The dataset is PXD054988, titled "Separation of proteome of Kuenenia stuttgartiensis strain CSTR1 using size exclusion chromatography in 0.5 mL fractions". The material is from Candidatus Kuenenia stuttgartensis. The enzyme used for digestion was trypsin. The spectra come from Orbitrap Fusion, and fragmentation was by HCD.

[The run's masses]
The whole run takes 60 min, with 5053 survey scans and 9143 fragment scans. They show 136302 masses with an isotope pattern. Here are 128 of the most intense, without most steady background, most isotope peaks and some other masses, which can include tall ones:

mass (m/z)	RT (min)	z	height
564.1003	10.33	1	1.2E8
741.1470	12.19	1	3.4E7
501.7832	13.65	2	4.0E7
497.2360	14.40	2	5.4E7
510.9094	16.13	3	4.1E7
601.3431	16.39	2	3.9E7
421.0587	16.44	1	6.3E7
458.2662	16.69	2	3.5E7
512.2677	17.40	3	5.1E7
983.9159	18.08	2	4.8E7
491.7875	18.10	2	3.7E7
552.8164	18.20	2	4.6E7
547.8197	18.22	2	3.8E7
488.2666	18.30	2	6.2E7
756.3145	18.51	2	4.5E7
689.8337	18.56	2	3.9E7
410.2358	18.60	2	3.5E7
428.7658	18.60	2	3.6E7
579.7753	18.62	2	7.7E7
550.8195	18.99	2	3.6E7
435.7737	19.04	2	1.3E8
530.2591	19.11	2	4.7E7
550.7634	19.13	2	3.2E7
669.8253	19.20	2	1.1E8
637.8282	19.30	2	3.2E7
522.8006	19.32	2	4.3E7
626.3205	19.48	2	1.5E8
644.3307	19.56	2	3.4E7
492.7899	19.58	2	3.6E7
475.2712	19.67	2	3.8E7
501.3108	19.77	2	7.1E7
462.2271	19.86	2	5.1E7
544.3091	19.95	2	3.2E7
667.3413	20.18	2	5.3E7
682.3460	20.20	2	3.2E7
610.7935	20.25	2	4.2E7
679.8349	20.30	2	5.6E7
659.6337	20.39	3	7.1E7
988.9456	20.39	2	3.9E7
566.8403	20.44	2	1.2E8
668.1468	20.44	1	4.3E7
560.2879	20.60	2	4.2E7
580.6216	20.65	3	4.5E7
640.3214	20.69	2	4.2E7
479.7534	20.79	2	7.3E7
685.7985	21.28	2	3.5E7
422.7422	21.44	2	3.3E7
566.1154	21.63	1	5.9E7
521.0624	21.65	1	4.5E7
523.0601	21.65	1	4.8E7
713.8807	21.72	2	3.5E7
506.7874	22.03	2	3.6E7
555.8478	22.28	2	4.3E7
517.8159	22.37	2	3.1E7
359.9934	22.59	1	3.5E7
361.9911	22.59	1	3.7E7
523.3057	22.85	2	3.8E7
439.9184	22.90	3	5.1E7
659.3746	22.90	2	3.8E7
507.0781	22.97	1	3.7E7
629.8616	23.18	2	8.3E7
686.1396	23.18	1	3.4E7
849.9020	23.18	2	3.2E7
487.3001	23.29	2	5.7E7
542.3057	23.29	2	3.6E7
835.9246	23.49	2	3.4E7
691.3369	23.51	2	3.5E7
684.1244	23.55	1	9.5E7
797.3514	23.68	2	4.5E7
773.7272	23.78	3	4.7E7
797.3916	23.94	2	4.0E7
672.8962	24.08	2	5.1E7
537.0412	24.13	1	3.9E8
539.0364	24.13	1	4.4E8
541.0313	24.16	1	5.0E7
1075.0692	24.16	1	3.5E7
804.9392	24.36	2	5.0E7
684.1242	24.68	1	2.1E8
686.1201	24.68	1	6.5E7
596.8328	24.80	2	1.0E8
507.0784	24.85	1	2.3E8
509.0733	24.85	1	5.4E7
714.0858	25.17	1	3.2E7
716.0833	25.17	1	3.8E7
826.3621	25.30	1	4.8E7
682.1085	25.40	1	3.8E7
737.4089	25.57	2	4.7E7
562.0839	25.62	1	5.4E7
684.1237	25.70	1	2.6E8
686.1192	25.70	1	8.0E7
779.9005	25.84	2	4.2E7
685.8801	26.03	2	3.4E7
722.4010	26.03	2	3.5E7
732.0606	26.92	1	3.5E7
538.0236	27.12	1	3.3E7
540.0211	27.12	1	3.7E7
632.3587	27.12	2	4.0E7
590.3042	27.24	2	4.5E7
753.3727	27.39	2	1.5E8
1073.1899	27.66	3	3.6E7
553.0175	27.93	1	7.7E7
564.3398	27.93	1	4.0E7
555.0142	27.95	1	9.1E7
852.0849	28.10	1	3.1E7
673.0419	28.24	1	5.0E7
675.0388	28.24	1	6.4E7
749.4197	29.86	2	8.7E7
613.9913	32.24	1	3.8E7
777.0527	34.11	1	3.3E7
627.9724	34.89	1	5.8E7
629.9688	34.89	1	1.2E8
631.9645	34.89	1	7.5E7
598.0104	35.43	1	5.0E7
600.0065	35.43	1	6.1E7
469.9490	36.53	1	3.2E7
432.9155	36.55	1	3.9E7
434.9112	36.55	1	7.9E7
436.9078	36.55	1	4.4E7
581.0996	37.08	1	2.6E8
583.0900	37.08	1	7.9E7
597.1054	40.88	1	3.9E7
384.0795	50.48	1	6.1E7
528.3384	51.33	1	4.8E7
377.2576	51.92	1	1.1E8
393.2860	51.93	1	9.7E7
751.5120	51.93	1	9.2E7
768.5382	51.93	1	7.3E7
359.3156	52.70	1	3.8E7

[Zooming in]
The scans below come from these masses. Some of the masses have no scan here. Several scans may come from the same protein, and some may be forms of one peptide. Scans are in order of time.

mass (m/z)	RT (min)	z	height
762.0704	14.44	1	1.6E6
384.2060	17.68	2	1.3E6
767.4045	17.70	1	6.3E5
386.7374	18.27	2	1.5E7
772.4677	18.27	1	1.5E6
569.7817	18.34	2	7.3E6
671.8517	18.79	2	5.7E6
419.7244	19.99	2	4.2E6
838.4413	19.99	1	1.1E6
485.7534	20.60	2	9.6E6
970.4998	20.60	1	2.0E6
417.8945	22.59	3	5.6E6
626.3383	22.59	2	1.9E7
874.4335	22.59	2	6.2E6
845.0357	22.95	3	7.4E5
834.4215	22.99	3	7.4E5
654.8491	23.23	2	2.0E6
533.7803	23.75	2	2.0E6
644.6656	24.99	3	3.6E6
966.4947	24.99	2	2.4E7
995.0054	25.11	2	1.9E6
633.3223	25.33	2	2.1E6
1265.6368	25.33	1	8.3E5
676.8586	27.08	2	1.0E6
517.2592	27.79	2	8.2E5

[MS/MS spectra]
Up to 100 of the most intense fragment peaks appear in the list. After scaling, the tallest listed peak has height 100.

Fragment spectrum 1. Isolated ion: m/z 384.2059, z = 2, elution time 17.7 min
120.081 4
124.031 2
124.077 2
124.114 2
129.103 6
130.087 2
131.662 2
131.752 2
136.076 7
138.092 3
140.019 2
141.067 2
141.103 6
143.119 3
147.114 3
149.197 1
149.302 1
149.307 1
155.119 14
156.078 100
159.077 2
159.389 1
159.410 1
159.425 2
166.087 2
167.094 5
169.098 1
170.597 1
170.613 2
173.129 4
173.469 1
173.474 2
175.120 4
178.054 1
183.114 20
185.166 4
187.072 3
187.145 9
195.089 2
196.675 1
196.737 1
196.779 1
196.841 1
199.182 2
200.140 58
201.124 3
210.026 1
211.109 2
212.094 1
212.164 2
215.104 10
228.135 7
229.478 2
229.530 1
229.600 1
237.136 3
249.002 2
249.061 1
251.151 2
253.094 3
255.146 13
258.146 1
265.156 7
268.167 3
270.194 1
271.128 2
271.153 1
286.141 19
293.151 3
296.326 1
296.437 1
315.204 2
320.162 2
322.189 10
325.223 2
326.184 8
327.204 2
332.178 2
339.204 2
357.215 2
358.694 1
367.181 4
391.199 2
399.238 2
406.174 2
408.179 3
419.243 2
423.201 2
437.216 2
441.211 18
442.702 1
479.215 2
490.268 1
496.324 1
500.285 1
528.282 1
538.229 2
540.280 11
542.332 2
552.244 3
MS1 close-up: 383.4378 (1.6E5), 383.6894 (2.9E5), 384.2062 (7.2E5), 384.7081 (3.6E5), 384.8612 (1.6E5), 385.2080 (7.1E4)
Candidate: NLVDAVH [95%]
Peak annotations: y1 156.078, internal DA-CO 159.077, internal DA 187.072, a2 200.140, b2-NH3 211.109, internal VD 215.104, b2 228.135, y2-H2O 237.136, y2 255.146, internal VDA 286.141, y3 326.184, b3 327.204, y4-H2O 423.201, y4 441.211, y5 540.280

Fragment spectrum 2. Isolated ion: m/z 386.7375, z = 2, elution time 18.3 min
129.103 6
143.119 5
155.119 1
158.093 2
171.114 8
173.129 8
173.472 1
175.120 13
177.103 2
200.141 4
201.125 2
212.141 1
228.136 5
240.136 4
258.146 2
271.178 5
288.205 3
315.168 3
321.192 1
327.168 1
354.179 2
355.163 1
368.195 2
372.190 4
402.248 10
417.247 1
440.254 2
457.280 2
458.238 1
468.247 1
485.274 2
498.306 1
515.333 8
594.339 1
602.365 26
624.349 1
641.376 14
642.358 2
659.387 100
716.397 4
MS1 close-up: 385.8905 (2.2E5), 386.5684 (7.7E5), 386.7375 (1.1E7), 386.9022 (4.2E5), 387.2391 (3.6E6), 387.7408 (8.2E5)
Candidate: IGSLNIR [99%]
Peak annotations: a2 143.119, y1-NH3 158.093, b2 171.114, internal SL-CO 173.129, y1 175.120, internal LN-CO 200.141, internal SL 201.125, internal LN 228.136, b3-H2O 240.136, b3 258.146, y2-NH3 271.178, y2 288.205, internal SLN 315.168, y6-H2O++ 321.192, internal GSLN 372.190, y3 402.248, a5 457.280, b5-NH3 468.247, b5 485.274, y4-NH3 498.306, y4 515.333, y5 602.365, y6-H2O 641.376, y6-NH3 642.358, y6 659.387

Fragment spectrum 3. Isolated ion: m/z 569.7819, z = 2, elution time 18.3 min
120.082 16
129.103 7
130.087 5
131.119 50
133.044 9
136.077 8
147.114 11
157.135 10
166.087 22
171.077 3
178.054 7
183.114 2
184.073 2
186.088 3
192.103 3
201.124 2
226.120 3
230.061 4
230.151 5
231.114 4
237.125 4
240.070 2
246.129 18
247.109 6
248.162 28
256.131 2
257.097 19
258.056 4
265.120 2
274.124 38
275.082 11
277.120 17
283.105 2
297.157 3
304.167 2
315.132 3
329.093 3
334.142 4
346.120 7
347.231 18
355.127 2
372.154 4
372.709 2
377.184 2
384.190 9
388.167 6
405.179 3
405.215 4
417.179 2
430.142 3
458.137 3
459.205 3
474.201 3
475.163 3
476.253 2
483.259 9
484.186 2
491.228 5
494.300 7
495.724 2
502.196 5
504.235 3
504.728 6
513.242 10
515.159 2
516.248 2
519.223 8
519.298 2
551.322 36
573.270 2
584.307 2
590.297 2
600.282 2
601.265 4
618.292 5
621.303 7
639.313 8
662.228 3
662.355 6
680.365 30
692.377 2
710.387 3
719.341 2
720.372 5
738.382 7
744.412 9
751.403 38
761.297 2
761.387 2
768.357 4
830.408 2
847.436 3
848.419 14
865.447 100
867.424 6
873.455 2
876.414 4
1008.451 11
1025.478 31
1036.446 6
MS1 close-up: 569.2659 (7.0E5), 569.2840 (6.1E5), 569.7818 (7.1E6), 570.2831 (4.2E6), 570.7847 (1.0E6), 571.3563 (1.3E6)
Candidate: LC(cam)NAEGFVTK [99%]
Peak annotations: F immonium 120.082, y1-H2O 129.103, y1-NH3 130.087, C(cam) immonium 133.044, y1 147.114, internal VT-H2O 183.114, internal NA 186.088, internal VT 201.124, y2-H2O 230.151, a2 246.129, y2 248.162, b2 274.124, internal C(cam)N 275.082, internal GFV 304.167, internal NAE 315.132, internal EGF 334.142, internal C(cam)NA 346.120, y3 347.231, internal NAEG 372.154, b3 388.167, internal AEGF 405.179, internal GFVT 405.215, b4 459.205, internal C(cam)NAE 475.163, y4 494.300, y9-H2O++ 504.235, y9-NH3++ 504.728, y9++ 513.242, y5 551.322, y6-H2O 662.355, y6 680.365, y7 751.403, y8-H2O 847.436, y8-NH3 848.419, y8 865.447, y9-NH3 1008.451, y9 1025.478

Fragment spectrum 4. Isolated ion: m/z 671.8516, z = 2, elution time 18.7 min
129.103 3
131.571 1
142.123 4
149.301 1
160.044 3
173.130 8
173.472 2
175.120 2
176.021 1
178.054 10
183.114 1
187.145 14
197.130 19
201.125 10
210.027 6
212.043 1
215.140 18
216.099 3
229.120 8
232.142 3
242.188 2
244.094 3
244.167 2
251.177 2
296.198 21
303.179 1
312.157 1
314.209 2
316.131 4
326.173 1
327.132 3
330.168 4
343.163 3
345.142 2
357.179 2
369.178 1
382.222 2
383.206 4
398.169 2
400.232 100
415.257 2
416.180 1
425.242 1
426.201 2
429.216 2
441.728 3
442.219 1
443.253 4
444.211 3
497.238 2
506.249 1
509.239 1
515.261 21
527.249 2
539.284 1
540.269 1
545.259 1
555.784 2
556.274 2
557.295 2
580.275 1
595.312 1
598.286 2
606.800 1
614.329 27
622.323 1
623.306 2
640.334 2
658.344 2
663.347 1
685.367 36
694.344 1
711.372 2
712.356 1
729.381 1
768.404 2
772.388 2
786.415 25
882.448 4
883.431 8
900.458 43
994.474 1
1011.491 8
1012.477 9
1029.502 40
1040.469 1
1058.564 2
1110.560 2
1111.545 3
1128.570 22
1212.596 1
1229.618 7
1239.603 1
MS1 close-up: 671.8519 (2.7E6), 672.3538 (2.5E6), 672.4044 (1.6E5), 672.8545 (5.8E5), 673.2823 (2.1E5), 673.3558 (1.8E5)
Candidate: ITVENTAVDPAGR [99%]
Peak annotations: internal TV-CO 173.130, y1 175.120, internal TV-H2O 183.114, a2 187.145, b2-H2O 197.130, internal TV 201.125, b2 215.140, internal NT 216.099, internal VE 229.120, y2 232.142, internal EN 244.094, b3-H2O 296.198, y3 303.179, internal VDP 312.157, b3 314.209, internal ENT-H2O 327.132, internal TVE 330.168, internal VEN 343.163, internal ENT 345.142, y4-H2O 382.222, y4-NH3 383.206, y4 400.232, a4 415.257, internal ENTA 416.180, b4-H2O 425.242, y9-H2O++ 441.728, y9-NH3++ 442.219, b4 443.253, internal TVEN 444.211, y10-H2O++ 506.249, y5 515.261, b5-H2O 539.284, b5-NH3 540.269, y11-H2O++ 555.784, y11-NH3++ 556.274, b5 557.295, y12-NH3++ 606.800, y6 614.329, b6-H2O 640.334, b6 658.344, p-NH3++ 663.347, y7 685.367, b7-H2O 711.372, b7-NH3 712.356, b7 729.381, y8-H2O 768.404, y8 786.415, y9-H2O 882.448, y9-NH3 883.431, y9 900.458, y10-H2O 1011.491, y10-NH3 1012.477, y10 1029.502, y11-H2O 1110.560, y11-NH3 1111.545, y11 1128.570, y12-NH3 1212.596, y12 1229.618

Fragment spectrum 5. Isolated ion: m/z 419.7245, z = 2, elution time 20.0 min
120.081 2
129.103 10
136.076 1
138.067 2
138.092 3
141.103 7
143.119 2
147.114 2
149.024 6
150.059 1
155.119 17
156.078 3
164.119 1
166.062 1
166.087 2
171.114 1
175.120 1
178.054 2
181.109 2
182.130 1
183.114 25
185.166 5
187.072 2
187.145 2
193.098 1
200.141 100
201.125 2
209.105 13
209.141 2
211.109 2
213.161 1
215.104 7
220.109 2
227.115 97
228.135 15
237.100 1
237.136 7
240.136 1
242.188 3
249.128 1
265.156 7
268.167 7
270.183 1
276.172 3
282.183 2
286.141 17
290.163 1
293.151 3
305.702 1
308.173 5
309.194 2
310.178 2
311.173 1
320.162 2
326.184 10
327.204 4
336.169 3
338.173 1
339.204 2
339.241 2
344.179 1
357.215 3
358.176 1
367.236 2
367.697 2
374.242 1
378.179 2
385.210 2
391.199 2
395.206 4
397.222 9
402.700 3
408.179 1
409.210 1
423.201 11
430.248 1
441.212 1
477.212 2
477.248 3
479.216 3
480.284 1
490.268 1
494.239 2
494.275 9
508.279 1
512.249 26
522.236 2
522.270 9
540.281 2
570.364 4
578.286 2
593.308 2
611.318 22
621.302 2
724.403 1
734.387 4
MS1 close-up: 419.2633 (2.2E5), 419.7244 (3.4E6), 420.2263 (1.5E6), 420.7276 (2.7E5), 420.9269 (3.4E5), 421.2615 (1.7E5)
Compared with scan 1, this peptide measures about 71.04 Da heavier. The peaks in common include that scan's b2 and b3. Moved by the same mass: scan 1's y1 to 227.115 (y2 here), y2 to 326.184 (y3 here), y3 to 397.222 (y4 here), y4 to 512.249 (y5 here), y5 to 611.318 (y6 here).
Candidate: NLVDAVHA [99%]
Peak annotations: internal AV-CO 143.119, internal AV 171.114, internal LV-CO 185.166, internal DA 187.072, a2 200.141, y2-H2O 209.105, internal VH-CO 209.141, b2-NH3 211.109, internal LV 213.161, internal VD 215.104, y2 227.115, b2 228.135, internal VH 237.136, internal VDA 286.141, y3-H2O 308.173, b3-H2O 309.194, b3-NH3 310.178, y3 326.184, b3 327.204, internal VDAV 385.210, y4 397.222, internal DAVH 423.201, y5-H2O 494.239, y5 512.249, y6-H2O 593.308, y6 611.318, y7 724.403

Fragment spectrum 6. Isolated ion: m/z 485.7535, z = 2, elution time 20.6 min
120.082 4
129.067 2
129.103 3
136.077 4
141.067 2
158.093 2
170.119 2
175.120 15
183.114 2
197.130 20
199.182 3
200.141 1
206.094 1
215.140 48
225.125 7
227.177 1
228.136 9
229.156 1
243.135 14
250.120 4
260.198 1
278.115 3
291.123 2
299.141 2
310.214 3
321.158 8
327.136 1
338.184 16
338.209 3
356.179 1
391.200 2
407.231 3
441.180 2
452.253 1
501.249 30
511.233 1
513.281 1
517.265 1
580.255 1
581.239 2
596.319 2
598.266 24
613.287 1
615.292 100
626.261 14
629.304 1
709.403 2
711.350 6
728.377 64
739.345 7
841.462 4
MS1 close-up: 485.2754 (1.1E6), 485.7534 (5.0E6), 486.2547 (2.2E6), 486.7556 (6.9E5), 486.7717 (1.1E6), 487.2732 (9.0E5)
Candidate: ELINYYR [99%]
Peak annotations: Y immonium 136.077, y1-NH3 158.093, y1 175.120, internal LI-CO 199.182, internal IN-CO 200.141, a2 215.140, b2-H2O 225.125, internal LI 227.177, internal IN 228.136, b2 243.135, internal NY-CO 250.120, internal NY 278.115, internal YY-CO 299.141, y2-NH3 321.158, internal YY 327.136, y2 338.184, b3-H2O 338.209, y5-NH3++ 356.179, internal INY 391.200, internal NYY 441.180, b4-H2O 452.253, y3 501.249, y4-NH3 598.266, y4 615.292, y5-NH3 711.350, y5 728.377, y6 841.462

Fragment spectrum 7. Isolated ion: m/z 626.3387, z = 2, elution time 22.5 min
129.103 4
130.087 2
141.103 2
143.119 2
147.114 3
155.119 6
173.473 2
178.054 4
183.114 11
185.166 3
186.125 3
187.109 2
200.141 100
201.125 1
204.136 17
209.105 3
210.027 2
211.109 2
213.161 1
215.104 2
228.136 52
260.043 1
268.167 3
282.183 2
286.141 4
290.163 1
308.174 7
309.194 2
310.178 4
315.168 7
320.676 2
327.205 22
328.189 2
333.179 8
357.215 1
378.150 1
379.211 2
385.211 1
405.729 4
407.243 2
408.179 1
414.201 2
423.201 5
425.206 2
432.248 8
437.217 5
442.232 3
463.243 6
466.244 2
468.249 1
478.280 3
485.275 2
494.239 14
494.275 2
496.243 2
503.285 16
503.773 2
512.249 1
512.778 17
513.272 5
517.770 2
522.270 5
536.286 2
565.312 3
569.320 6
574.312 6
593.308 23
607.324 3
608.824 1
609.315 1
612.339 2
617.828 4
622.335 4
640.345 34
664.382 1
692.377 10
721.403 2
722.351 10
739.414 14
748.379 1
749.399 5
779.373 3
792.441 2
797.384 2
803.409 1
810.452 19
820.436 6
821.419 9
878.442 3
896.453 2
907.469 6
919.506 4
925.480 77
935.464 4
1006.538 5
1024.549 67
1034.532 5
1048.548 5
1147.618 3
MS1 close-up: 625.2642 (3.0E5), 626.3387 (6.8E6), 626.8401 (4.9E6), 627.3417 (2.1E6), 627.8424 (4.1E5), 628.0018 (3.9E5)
Compared with scan 5, this peptide measures about 413.23 Da heavier. The peaks in common include scan 5's b2 and b3. Moved by the same mass: scan 5's y2 to 640.345 (y6 here), y3 to 739.414 (y7 here), y4 to 810.452 (y8 here), y5 to 925.480 (y9 here), y6 to 1024.549 (y10 here).
Candidate: NLVDAVHAVEGK [99%]
Peak annotations: y1-H2O 129.103, y1-NH3 130.087, y1 147.114, internal LV-CO 185.166, y2-H2O 186.125, y2-NH3 187.109, a2 200.141, y2 204.136, internal HA 209.105, b2-NH3 211.109, internal LV 213.161, internal VD 215.104, b2 228.136, internal VDA 286.141, internal AVH 308.174, b3-H2O 309.194, b3-NH3 310.178, y3-H2O 315.168, y6++ 320.676, b3 327.205, internal LVD 328.189, y3 333.179, internal AVHA 379.211, internal VDAV 385.211, y8++ 405.729, internal VHAV 407.243, internal DAVH 423.201, b4-NH3 425.206, y4 432.248, internal HAVE 437.217, b4 442.232, y9++ 463.243, y5-H2O 485.275, b5-NH3 496.243, y5 503.285, y10-H2O++ 503.773, y10++ 512.778, b5 513.272, y11++ 569.320, b6 612.339, p-NH3++ 617.828, y6-H2O 622.335, y6 640.345, y7-H2O 721.403, y7 739.414, b7 749.399, y8-H2O 792.441, b8-NH3 803.409, y8 810.452, b8 820.436, y9-H2O 907.469, b9 919.506, y9 925.480, y10-H2O 1006.538, y10 1024.549, b10 1048.548

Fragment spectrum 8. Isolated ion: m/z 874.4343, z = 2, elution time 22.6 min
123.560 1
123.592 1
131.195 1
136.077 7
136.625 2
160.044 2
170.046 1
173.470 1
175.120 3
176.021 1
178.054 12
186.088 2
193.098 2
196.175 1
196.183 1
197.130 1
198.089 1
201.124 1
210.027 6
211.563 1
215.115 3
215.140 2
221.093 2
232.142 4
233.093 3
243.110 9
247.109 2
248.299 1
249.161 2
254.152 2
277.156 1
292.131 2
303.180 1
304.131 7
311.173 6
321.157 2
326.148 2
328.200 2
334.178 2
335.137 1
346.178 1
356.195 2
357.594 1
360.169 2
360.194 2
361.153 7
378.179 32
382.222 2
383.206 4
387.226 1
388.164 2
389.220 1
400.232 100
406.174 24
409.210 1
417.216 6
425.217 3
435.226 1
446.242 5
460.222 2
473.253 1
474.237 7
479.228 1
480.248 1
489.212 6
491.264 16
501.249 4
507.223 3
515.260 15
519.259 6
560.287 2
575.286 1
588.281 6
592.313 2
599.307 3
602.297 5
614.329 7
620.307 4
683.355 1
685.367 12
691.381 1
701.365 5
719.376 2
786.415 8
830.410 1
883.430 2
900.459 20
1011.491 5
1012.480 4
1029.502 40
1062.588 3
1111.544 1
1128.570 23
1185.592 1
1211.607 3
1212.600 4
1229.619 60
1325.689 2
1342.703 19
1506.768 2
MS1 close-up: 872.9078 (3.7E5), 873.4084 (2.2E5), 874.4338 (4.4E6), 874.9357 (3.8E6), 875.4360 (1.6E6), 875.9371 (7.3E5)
Relative to scan 4, the neutral mass is about 405.17 Da heavier. Shared peaks include scan 4's y5, y6, y7, y8, y9, y10, y11 and y12. Moved by the same mass: that scan's b2 to 620.307 (b7 here), b3 to 719.376 (b8 here).
Candidate: GGAGYITVENTAVDPAGR [99%]
Peak annotations: Y immonium 136.077, y1 175.120, b3 186.088, internal GY-CO 193.098, internal IT-H2O 197.130, internal TV 201.124, y2-NH3 215.115, internal IT 215.140, internal GY 221.093, y2 232.142, b4 243.110, internal YI-CO 249.161, internal YI 277.156, internal AGY 292.131, y3 303.180, internal GYI 334.178, a5 378.179, y4-H2O 382.222, y4-NH3 383.206, b5-H2O 388.164, y4 400.232, b5 406.174, internal GYIT 435.226, a6 491.264, b6-H2O 501.249, y5 515.260, b6 519.259, a7 592.313, b7-H2O 602.297, y6 614.329, b7 620.307, y7 685.367, a8 691.381, b8-H2O 701.365, b8 719.376, y8 786.415, b9-H2O 830.410, y9-NH3 883.430, y9 900.459, y10-H2O 1011.491, y10-NH3 1012.480, y10 1029.502, y11-NH3 1111.544, y11 1128.570, y12-H2O 1211.607, y12-NH3 1212.600, y12 1229.619, y13 1342.703

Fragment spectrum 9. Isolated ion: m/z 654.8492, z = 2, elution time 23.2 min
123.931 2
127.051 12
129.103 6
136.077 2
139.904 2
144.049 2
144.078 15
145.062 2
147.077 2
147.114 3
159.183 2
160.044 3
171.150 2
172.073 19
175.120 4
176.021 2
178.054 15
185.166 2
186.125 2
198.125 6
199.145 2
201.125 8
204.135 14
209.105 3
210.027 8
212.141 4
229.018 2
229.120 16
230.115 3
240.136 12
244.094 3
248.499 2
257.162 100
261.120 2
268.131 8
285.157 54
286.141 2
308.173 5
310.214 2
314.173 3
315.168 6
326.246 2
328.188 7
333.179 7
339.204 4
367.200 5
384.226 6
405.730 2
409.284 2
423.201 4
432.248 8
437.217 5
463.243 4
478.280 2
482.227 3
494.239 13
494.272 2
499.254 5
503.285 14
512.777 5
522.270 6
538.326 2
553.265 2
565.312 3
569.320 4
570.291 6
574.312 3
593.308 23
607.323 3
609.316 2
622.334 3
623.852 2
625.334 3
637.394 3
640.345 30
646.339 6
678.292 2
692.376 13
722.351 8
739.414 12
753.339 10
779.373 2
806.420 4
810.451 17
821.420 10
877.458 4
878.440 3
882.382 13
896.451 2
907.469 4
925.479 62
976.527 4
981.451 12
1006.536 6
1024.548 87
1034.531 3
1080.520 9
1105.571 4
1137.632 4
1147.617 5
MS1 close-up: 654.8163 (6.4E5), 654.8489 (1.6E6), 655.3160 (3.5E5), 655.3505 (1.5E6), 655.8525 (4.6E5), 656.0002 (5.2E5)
Candidate: (cam)-NLVDAVHAVEGK [45%]
Peak annotations: y1-H2O 129.103, a1 144.078, y1 147.114, b1 172.073, y2-H2O 186.125, internal VE-CO 201.125, y2 204.135, internal HA 209.105, internal VE 229.120, a2 257.162, b2-NH3 268.131, b2 285.157, internal VDA 286.141, internal AVH 308.173, y3-H2O 315.168, internal LVD 328.188, y3 333.179, b3-NH3 367.200, b3 384.226, y8++ 405.730, internal DAVH 423.201, y4 432.248, internal HAVE 437.217, y9++ 463.243, b4-NH3 482.227, b4 499.254, y5 503.285, y10++ 512.777, b5-NH3 553.265, y11++ 569.320, b5 570.291, y6-H2O 622.334, y6 640.345, p-NH3++ 646.339, y7 739.414, b7 806.420, y8 810.451, b8 877.458, y9-H2O 907.469, y9 925.479, b9 976.527, y10-H2O 1006.536, y10 1024.548, b10 1105.571, y11 1137.632

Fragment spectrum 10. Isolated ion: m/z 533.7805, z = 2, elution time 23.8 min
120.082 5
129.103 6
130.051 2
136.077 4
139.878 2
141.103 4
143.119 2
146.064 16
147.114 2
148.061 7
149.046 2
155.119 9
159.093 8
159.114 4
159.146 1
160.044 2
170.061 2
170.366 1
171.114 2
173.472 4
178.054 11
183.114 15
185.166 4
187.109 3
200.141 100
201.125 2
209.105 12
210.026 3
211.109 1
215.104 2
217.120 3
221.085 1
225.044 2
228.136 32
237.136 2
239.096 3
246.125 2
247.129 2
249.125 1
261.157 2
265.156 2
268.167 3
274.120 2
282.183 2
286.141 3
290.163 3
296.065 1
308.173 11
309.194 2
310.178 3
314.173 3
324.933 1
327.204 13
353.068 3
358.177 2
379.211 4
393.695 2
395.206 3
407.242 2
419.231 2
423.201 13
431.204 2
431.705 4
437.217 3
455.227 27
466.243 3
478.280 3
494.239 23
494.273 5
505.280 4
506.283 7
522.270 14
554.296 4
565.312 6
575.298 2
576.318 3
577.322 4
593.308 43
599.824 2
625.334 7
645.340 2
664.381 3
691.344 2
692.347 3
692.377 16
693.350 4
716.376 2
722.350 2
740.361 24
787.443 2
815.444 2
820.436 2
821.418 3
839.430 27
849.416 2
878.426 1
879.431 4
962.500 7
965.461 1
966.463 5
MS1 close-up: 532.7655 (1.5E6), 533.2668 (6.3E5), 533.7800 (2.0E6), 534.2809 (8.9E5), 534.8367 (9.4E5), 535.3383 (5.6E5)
Against scan 7, this peptide measures about 185.12 Da lighter. Recurring here: scan 7's b2, b3 and b8. Moved by the same mass: that scan's y3 to 148.061 (y1 here), y4 to 247.129 (y2 here), y6 to 455.227 (y4 here), y7 to 554.296 (y5 here), y8 to 625.334 (y6 here).
Candidate: NLVDAVHAVE [99%]
Peak annotations: y1-H2O 130.051, internal AV-CO 143.119, y1 148.061, internal AV 171.114, internal VD-CO 187.109, a2 200.141, internal HA 209.105, b2-NH3 211.109, internal VD 215.104, b2 228.136, internal VH 237.136, y2 247.129, internal VDA 286.141, internal AVH 308.173, b3-H2O 309.194, b3-NH3 310.178, b3 327.204, internal AVHA 379.211, internal VHAV 407.242, internal DAVH 423.201, y4-H2O 437.217, y4 455.227, y5 554.296, y6 625.334, y7-H2O 722.350, y7 740.361, b8 820.436, y8-H2O 821.418, y8 839.430

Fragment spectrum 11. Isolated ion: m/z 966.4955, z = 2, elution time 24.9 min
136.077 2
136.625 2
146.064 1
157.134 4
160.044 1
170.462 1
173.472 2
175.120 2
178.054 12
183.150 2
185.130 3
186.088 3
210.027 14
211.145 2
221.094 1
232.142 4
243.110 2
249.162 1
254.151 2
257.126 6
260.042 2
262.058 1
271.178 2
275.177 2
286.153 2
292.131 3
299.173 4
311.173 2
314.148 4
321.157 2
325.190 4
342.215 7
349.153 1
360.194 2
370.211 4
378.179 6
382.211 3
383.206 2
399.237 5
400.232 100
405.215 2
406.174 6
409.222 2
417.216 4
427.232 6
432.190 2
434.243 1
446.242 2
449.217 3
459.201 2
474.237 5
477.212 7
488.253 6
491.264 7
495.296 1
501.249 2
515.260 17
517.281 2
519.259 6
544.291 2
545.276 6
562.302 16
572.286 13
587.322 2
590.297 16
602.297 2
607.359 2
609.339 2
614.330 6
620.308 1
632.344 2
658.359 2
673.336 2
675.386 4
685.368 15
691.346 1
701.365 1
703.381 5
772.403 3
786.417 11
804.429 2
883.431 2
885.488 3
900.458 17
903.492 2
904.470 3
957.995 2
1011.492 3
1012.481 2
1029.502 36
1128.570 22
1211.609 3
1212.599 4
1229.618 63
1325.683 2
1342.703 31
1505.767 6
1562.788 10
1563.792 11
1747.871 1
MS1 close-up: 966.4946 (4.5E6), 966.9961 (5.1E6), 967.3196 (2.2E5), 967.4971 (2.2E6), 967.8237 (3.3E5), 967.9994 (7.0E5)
Against scan 8, this peptide measures about 184.12 Da heavier. The peaks in common include that scan's y6, y7, y8, y9, y10, y11, y12 and y13. Shifted by that mass: scan 8's b3 to 370.211 (b5 here), b4 to 427.232 (b6 here), b5 to 590.297 (b7 here), b6 to 703.381 (b8 here), b7 to 804.429 (b9 here).
Candidate: ALGGAGYITVENTAVDPAGR [99%]
Peak annotations: Y immonium 136.077, a2 157.134, y1 175.120, b2 185.130, internal GGA 186.088, internal GY 221.094, y2 232.142, internal GGAG 243.110, a4 271.178, y3-NH3 286.153, internal AGY 292.131, b4 299.173, a5 342.215, internal GAGY 349.153, b5 370.211, y4-NH3 383.206, a6 399.237, y4 400.232, internal AGYI 405.215, b6-H2O 409.222, b6 427.232, y5 515.260, a7 562.302, b7-H2O 572.286, b7 590.297, y6 614.330, a8 675.386, y7 685.368, b8 703.381, y8 786.417, b9 804.429, y9-NH3 883.431, b10-H2O 885.488, y9 900.458, b10 903.492, p-NH3++ 957.995, y10-H2O 1011.492, y10-NH3 1012.481, y10 1029.502, y11 1128.570, y12-H2O 1211.609, y12-NH3 1212.599, y12 1229.618, y13-NH3 1325.683, y13 1342.703, y14 1505.767, y15 1562.788, y15 iso1 1563.792, y18 1747.871

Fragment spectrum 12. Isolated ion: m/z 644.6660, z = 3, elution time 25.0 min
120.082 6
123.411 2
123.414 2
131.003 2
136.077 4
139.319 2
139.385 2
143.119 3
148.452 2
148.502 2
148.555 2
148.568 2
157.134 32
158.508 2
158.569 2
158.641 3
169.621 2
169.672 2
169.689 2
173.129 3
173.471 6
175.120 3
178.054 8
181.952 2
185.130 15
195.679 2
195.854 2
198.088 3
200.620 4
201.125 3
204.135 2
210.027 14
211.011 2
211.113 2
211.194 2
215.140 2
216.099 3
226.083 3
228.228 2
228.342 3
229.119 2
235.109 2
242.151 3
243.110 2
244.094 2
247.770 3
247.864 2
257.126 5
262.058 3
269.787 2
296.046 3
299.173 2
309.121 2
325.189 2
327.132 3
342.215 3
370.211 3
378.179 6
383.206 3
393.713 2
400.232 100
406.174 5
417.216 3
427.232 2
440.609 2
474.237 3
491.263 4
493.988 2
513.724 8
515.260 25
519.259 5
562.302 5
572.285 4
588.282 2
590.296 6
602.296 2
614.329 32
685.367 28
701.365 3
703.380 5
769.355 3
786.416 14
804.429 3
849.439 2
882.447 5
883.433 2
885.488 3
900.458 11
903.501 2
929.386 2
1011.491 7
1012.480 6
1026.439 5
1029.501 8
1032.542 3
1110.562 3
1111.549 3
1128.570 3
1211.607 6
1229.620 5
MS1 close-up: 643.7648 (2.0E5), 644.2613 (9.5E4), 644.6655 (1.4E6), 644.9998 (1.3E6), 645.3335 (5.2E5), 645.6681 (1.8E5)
The same neutral mass as scan 11, in a different charge state and at about the same time. The peaks in common include that scan's y5, y6, y7, y8, y9, y10, y11 and y12.
Candidate: ALGGAGYITVENTAVDPAGR [99%]
Peak annotations: Y immonium 136.077, a2 157.134, internal TV-CO 173.129, y1 175.120, b2 185.130, internal NT-H2O 198.088, y4++ 200.620, internal TV 201.125, internal IT 215.140, internal NT 216.099, internal EN-H2O 226.083, internal VE 229.119, b3 242.151, internal GGAG 243.110, internal EN 244.094, b4 299.173, a5 342.215, b5 370.211, y4-NH3 383.206, y8++ 393.713, y4 400.232, b6 427.232, y5 515.260, a7 562.302, b7-H2O 572.285, b7 590.296, y6 614.329, y7 685.367, b8 703.380, y8 786.416, b9 804.429, y9-H2O 882.447, y9-NH3 883.433, b10-H2O 885.488, y9 900.458, b10 903.501, y10-H2O 1011.491, y10-NH3 1012.480, y10 1029.501, b11 1032.542, y11-H2O 1110.562, y11-NH3 1111.549, y11 1128.570, y12-H2O 1211.607, y12 1229.620

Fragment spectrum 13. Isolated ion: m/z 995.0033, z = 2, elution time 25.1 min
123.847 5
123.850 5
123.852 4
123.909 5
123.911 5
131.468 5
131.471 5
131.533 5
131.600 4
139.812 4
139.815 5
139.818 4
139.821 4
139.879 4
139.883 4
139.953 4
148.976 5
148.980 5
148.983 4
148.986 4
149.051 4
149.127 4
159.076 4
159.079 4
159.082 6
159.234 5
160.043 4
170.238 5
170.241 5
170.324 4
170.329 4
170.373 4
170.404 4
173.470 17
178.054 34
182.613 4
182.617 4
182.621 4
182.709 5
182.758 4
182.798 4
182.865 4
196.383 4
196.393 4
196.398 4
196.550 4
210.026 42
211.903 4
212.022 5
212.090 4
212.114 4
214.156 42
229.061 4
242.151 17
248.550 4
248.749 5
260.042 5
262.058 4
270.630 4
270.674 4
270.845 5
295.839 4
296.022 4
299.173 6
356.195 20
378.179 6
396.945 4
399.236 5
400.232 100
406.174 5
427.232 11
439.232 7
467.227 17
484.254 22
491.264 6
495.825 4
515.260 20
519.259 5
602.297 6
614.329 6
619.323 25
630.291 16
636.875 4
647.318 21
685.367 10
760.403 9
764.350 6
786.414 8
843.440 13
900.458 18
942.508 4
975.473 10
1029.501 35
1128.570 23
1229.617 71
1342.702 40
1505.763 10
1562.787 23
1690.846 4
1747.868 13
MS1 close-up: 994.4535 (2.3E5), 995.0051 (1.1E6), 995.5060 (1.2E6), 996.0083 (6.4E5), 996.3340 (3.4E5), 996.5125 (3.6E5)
Against scan 11, the neutral mass is about 57.02 Da heavier. Shared peaks include scan 11's y9, y10, y11, y12, y13, y14, y15 and y18. Shifted by that mass: scan 11's b2 to 242.151, b4 to 356.195, b5 to 427.232, b6 to 484.254, b7 to 647.318.
Candidate: (cam)-ALGGAGYITVENTAVDPAGR [60%]
Peak annotations: a2 214.156, b2 242.151, b3 299.173, b4 356.195, a5 399.236, y4 400.232, b5 427.232, b6 484.254, y5 515.260, y6 614.329, a7 619.323, b7 647.318, y7 685.367, b8 760.403, y8 786.414, b9-H2O 843.440, y9 900.458, b10-H2O 942.508, y10 1029.501, y11 1128.570, y12 1229.617, y13 1342.702, y14 1505.763, y15 1562.787, y17 1690.846, y18 1747.868

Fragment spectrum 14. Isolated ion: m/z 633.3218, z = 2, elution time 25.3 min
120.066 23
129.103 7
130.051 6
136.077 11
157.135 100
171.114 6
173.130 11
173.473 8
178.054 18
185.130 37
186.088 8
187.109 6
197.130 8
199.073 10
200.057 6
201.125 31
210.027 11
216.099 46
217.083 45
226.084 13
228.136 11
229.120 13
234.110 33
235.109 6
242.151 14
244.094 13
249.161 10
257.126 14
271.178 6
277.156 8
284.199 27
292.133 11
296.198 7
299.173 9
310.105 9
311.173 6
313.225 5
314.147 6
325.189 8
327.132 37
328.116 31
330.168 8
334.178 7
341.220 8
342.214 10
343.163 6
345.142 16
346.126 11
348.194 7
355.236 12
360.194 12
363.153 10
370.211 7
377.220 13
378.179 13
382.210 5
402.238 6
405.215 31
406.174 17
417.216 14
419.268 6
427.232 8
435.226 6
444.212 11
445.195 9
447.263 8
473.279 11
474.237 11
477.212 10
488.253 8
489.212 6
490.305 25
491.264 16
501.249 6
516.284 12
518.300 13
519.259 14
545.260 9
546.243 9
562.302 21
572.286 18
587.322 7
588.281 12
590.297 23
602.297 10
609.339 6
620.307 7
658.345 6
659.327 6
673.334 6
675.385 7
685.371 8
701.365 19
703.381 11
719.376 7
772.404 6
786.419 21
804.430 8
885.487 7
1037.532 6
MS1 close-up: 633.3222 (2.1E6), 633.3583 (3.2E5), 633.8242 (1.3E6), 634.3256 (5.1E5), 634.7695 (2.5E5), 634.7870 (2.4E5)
Against scan 12, the neutral mass is about 666.35 Da lighter. The peaks in common include scan 12's b2, b3, b4, b5, b6, b7, b8 and b9. Shifted by that mass: scan 12's y8 to 120.066 (y1 here), y9 to 234.110 (y2 here), y10 to 363.153 (y3 here).
Candidate: ALGGAGYITVENT [99%]
Peak annotations: y1 120.066, Y immonium 136.077, a2 157.135, b2 185.130, internal GGA 186.088, y2-H2O 216.099, y2-NH3 217.083, internal LGG 228.136, y2 234.110, b3 242.151, a4 271.178, internal AGY 292.133, b4 299.173, internal TVE 330.168, internal GYI 334.178, a5 342.214, internal VEN 343.163, y3-H2O 345.142, y3-NH3 346.126, y3 363.153, b5 370.211, internal AGYI 405.215, b6 427.232, internal GYIT 435.226, y4-H2O 444.212, y4-NH3 445.195, y5-H2O 545.260, y5-NH3 546.243, a7 562.302, b7-H2O 572.286, b7 590.297, y6-H2O 658.345, y6-NH3 659.327, a8 675.385, b8-H2O 685.371, b8 703.381, b9-H2O 786.419, b9 804.430, b10-H2O 885.487

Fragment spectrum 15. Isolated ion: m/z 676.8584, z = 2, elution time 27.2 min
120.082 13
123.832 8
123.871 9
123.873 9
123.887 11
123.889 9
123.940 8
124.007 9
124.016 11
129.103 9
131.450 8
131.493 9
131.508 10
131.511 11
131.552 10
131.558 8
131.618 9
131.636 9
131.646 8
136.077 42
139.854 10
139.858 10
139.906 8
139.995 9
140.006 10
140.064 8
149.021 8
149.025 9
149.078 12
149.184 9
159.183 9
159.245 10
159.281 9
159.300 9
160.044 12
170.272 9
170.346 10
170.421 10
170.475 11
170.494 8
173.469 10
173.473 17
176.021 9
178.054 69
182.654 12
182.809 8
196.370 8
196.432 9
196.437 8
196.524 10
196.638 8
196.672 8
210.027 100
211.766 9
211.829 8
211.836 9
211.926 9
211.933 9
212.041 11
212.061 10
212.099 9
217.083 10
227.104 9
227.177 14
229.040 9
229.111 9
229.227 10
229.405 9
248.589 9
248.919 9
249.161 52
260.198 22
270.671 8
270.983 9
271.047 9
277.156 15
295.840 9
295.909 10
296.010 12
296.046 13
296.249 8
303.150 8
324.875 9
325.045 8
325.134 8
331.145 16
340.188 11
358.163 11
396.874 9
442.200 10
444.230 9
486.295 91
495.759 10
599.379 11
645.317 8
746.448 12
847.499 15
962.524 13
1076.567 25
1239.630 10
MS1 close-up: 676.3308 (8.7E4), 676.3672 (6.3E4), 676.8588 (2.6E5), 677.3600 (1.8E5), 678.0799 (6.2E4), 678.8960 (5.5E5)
Candidate: IYNDTFIPELK [99%]
Peak annotations: F immonium 120.082, y1-H2O 129.103, Y immonium 136.077, a2 249.161, y2 260.198, b2 277.156, internal IPE 340.188, y4 486.295, y5 599.379, y6 746.448, y7 847.499, y8 962.524, y9 1076.567, y10 1239.630

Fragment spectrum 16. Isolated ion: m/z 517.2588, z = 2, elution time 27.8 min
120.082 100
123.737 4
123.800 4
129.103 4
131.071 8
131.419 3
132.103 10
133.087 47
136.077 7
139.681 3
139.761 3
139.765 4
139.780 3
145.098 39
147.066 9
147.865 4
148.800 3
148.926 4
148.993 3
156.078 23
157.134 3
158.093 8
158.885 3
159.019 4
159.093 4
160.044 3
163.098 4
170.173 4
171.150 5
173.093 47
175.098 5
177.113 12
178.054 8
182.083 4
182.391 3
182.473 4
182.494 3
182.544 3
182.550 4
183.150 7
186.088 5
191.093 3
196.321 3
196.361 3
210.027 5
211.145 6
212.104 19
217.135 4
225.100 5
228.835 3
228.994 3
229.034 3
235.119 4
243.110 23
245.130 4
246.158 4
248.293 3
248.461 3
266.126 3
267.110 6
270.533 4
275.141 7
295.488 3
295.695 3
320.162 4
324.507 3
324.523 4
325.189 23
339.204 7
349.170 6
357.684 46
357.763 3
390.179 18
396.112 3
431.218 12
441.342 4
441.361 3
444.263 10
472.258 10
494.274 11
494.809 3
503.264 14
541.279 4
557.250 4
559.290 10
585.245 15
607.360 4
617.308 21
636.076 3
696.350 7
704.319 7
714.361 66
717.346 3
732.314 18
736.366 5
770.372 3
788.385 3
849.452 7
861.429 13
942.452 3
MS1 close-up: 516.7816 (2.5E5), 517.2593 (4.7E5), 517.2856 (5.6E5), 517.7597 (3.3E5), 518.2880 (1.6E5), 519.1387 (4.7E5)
Candidate: TAFPNLFSH [99%]
Peak annotations: F immonium 120.082, a2 145.098, y1 156.078, b2 173.093, internal PN 212.104, internal FP-CO 217.135, y2-H2O 225.100, y2 243.110, internal FP 245.130, b3 320.162, internal PNL 325.189, y6-NH3++ 349.170, y6++ 357.684, y3 390.179, y7++ 431.218, internal FPNL 472.258, y4 503.264, internal PNLFS 559.290, y5 617.308, y6-H2O 696.350, y6 714.361, y7 861.429

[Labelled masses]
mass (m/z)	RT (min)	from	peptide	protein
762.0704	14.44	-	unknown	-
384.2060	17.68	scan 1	NLVDAVH	Similar to NADH oxidase (Q1PZY3)
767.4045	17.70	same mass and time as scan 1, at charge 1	NLVDAVH	Similar to NADH oxidase (Q1PZY3)
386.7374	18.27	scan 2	IGSLNIR	Similar to NADH oxidase (Q1PZY3)
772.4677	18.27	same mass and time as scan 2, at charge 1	IGSLNIR	Similar to NADH oxidase (Q1PZY3)
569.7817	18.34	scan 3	LC(cam)NAEGFVTK	Similar to NADH oxidase (Q1PZY3)
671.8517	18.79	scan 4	ITVENTAVDPAGR	Similar to NADH oxidase (Q1PZY3)
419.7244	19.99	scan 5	NLVDAVHA	Similar to NADH oxidase (Q1PZY3)
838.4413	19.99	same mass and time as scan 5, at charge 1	NLVDAVHA	Similar to NADH oxidase (Q1PZY3)
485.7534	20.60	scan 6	ELINYYR	Similar to NADH oxidase (Q1PZY3)
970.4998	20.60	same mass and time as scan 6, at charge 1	ELINYYR	Similar to NADH oxidase (Q1PZY3)
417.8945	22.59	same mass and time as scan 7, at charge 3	NLVDAVHAVEGK	Similar to NADH oxidase (Q1PZY3)
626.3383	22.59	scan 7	NLVDAVHAVEGK	Similar to NADH oxidase (Q1PZY3)
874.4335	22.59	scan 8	GGAGYITVENTAVDPAGR	Similar to NADH oxidase (Q1PZY3)
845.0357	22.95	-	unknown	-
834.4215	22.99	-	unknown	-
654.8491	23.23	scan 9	(cam)-NLVDAVHAVEGK (only a guess)	Similar to NADH oxidase (Q1PZY3), if the peptide is right
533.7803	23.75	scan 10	NLVDAVHAVE	Similar to NADH oxidase (Q1PZY3)
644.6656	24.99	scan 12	ALGGAGYITVENTAVDPAGR	Similar to NADH oxidase (Q1PZY3)
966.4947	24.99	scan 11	ALGGAGYITVENTAVDPAGR	Similar to NADH oxidase (Q1PZY3)
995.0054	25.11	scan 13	(cam)-ALGGAGYITVENTAVDPAGR (uncertain)	Similar to NADH oxidase (Q1PZY3), if the peptide is right
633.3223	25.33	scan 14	ALGGAGYITVENT	Similar to NADH oxidase (Q1PZY3)
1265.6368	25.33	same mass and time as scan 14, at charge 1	ALGGAGYITVENT	Similar to NADH oxidase (Q1PZY3)
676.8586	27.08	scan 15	IYNDTFIPELK	Similar to NADH oxidase (Q1PZY3)
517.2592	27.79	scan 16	TAFPNLFSH	Similar to NADH oxidase (Q1PZY3)

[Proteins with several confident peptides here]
- Scans 1, 2, 3, 4, 5, 6, 7, 8, 10, 11, 12, 14, 15 and 16: 13 peptides of Similar to NADH oxidase (kustd1906, Q1PZY3, Kuenenia stuttgartiensis). These scans cover residues 20-28, 31-37, 49-65, 68-87 and 95-117 of its 659 residues. Scans 9 and 13 may belong here too.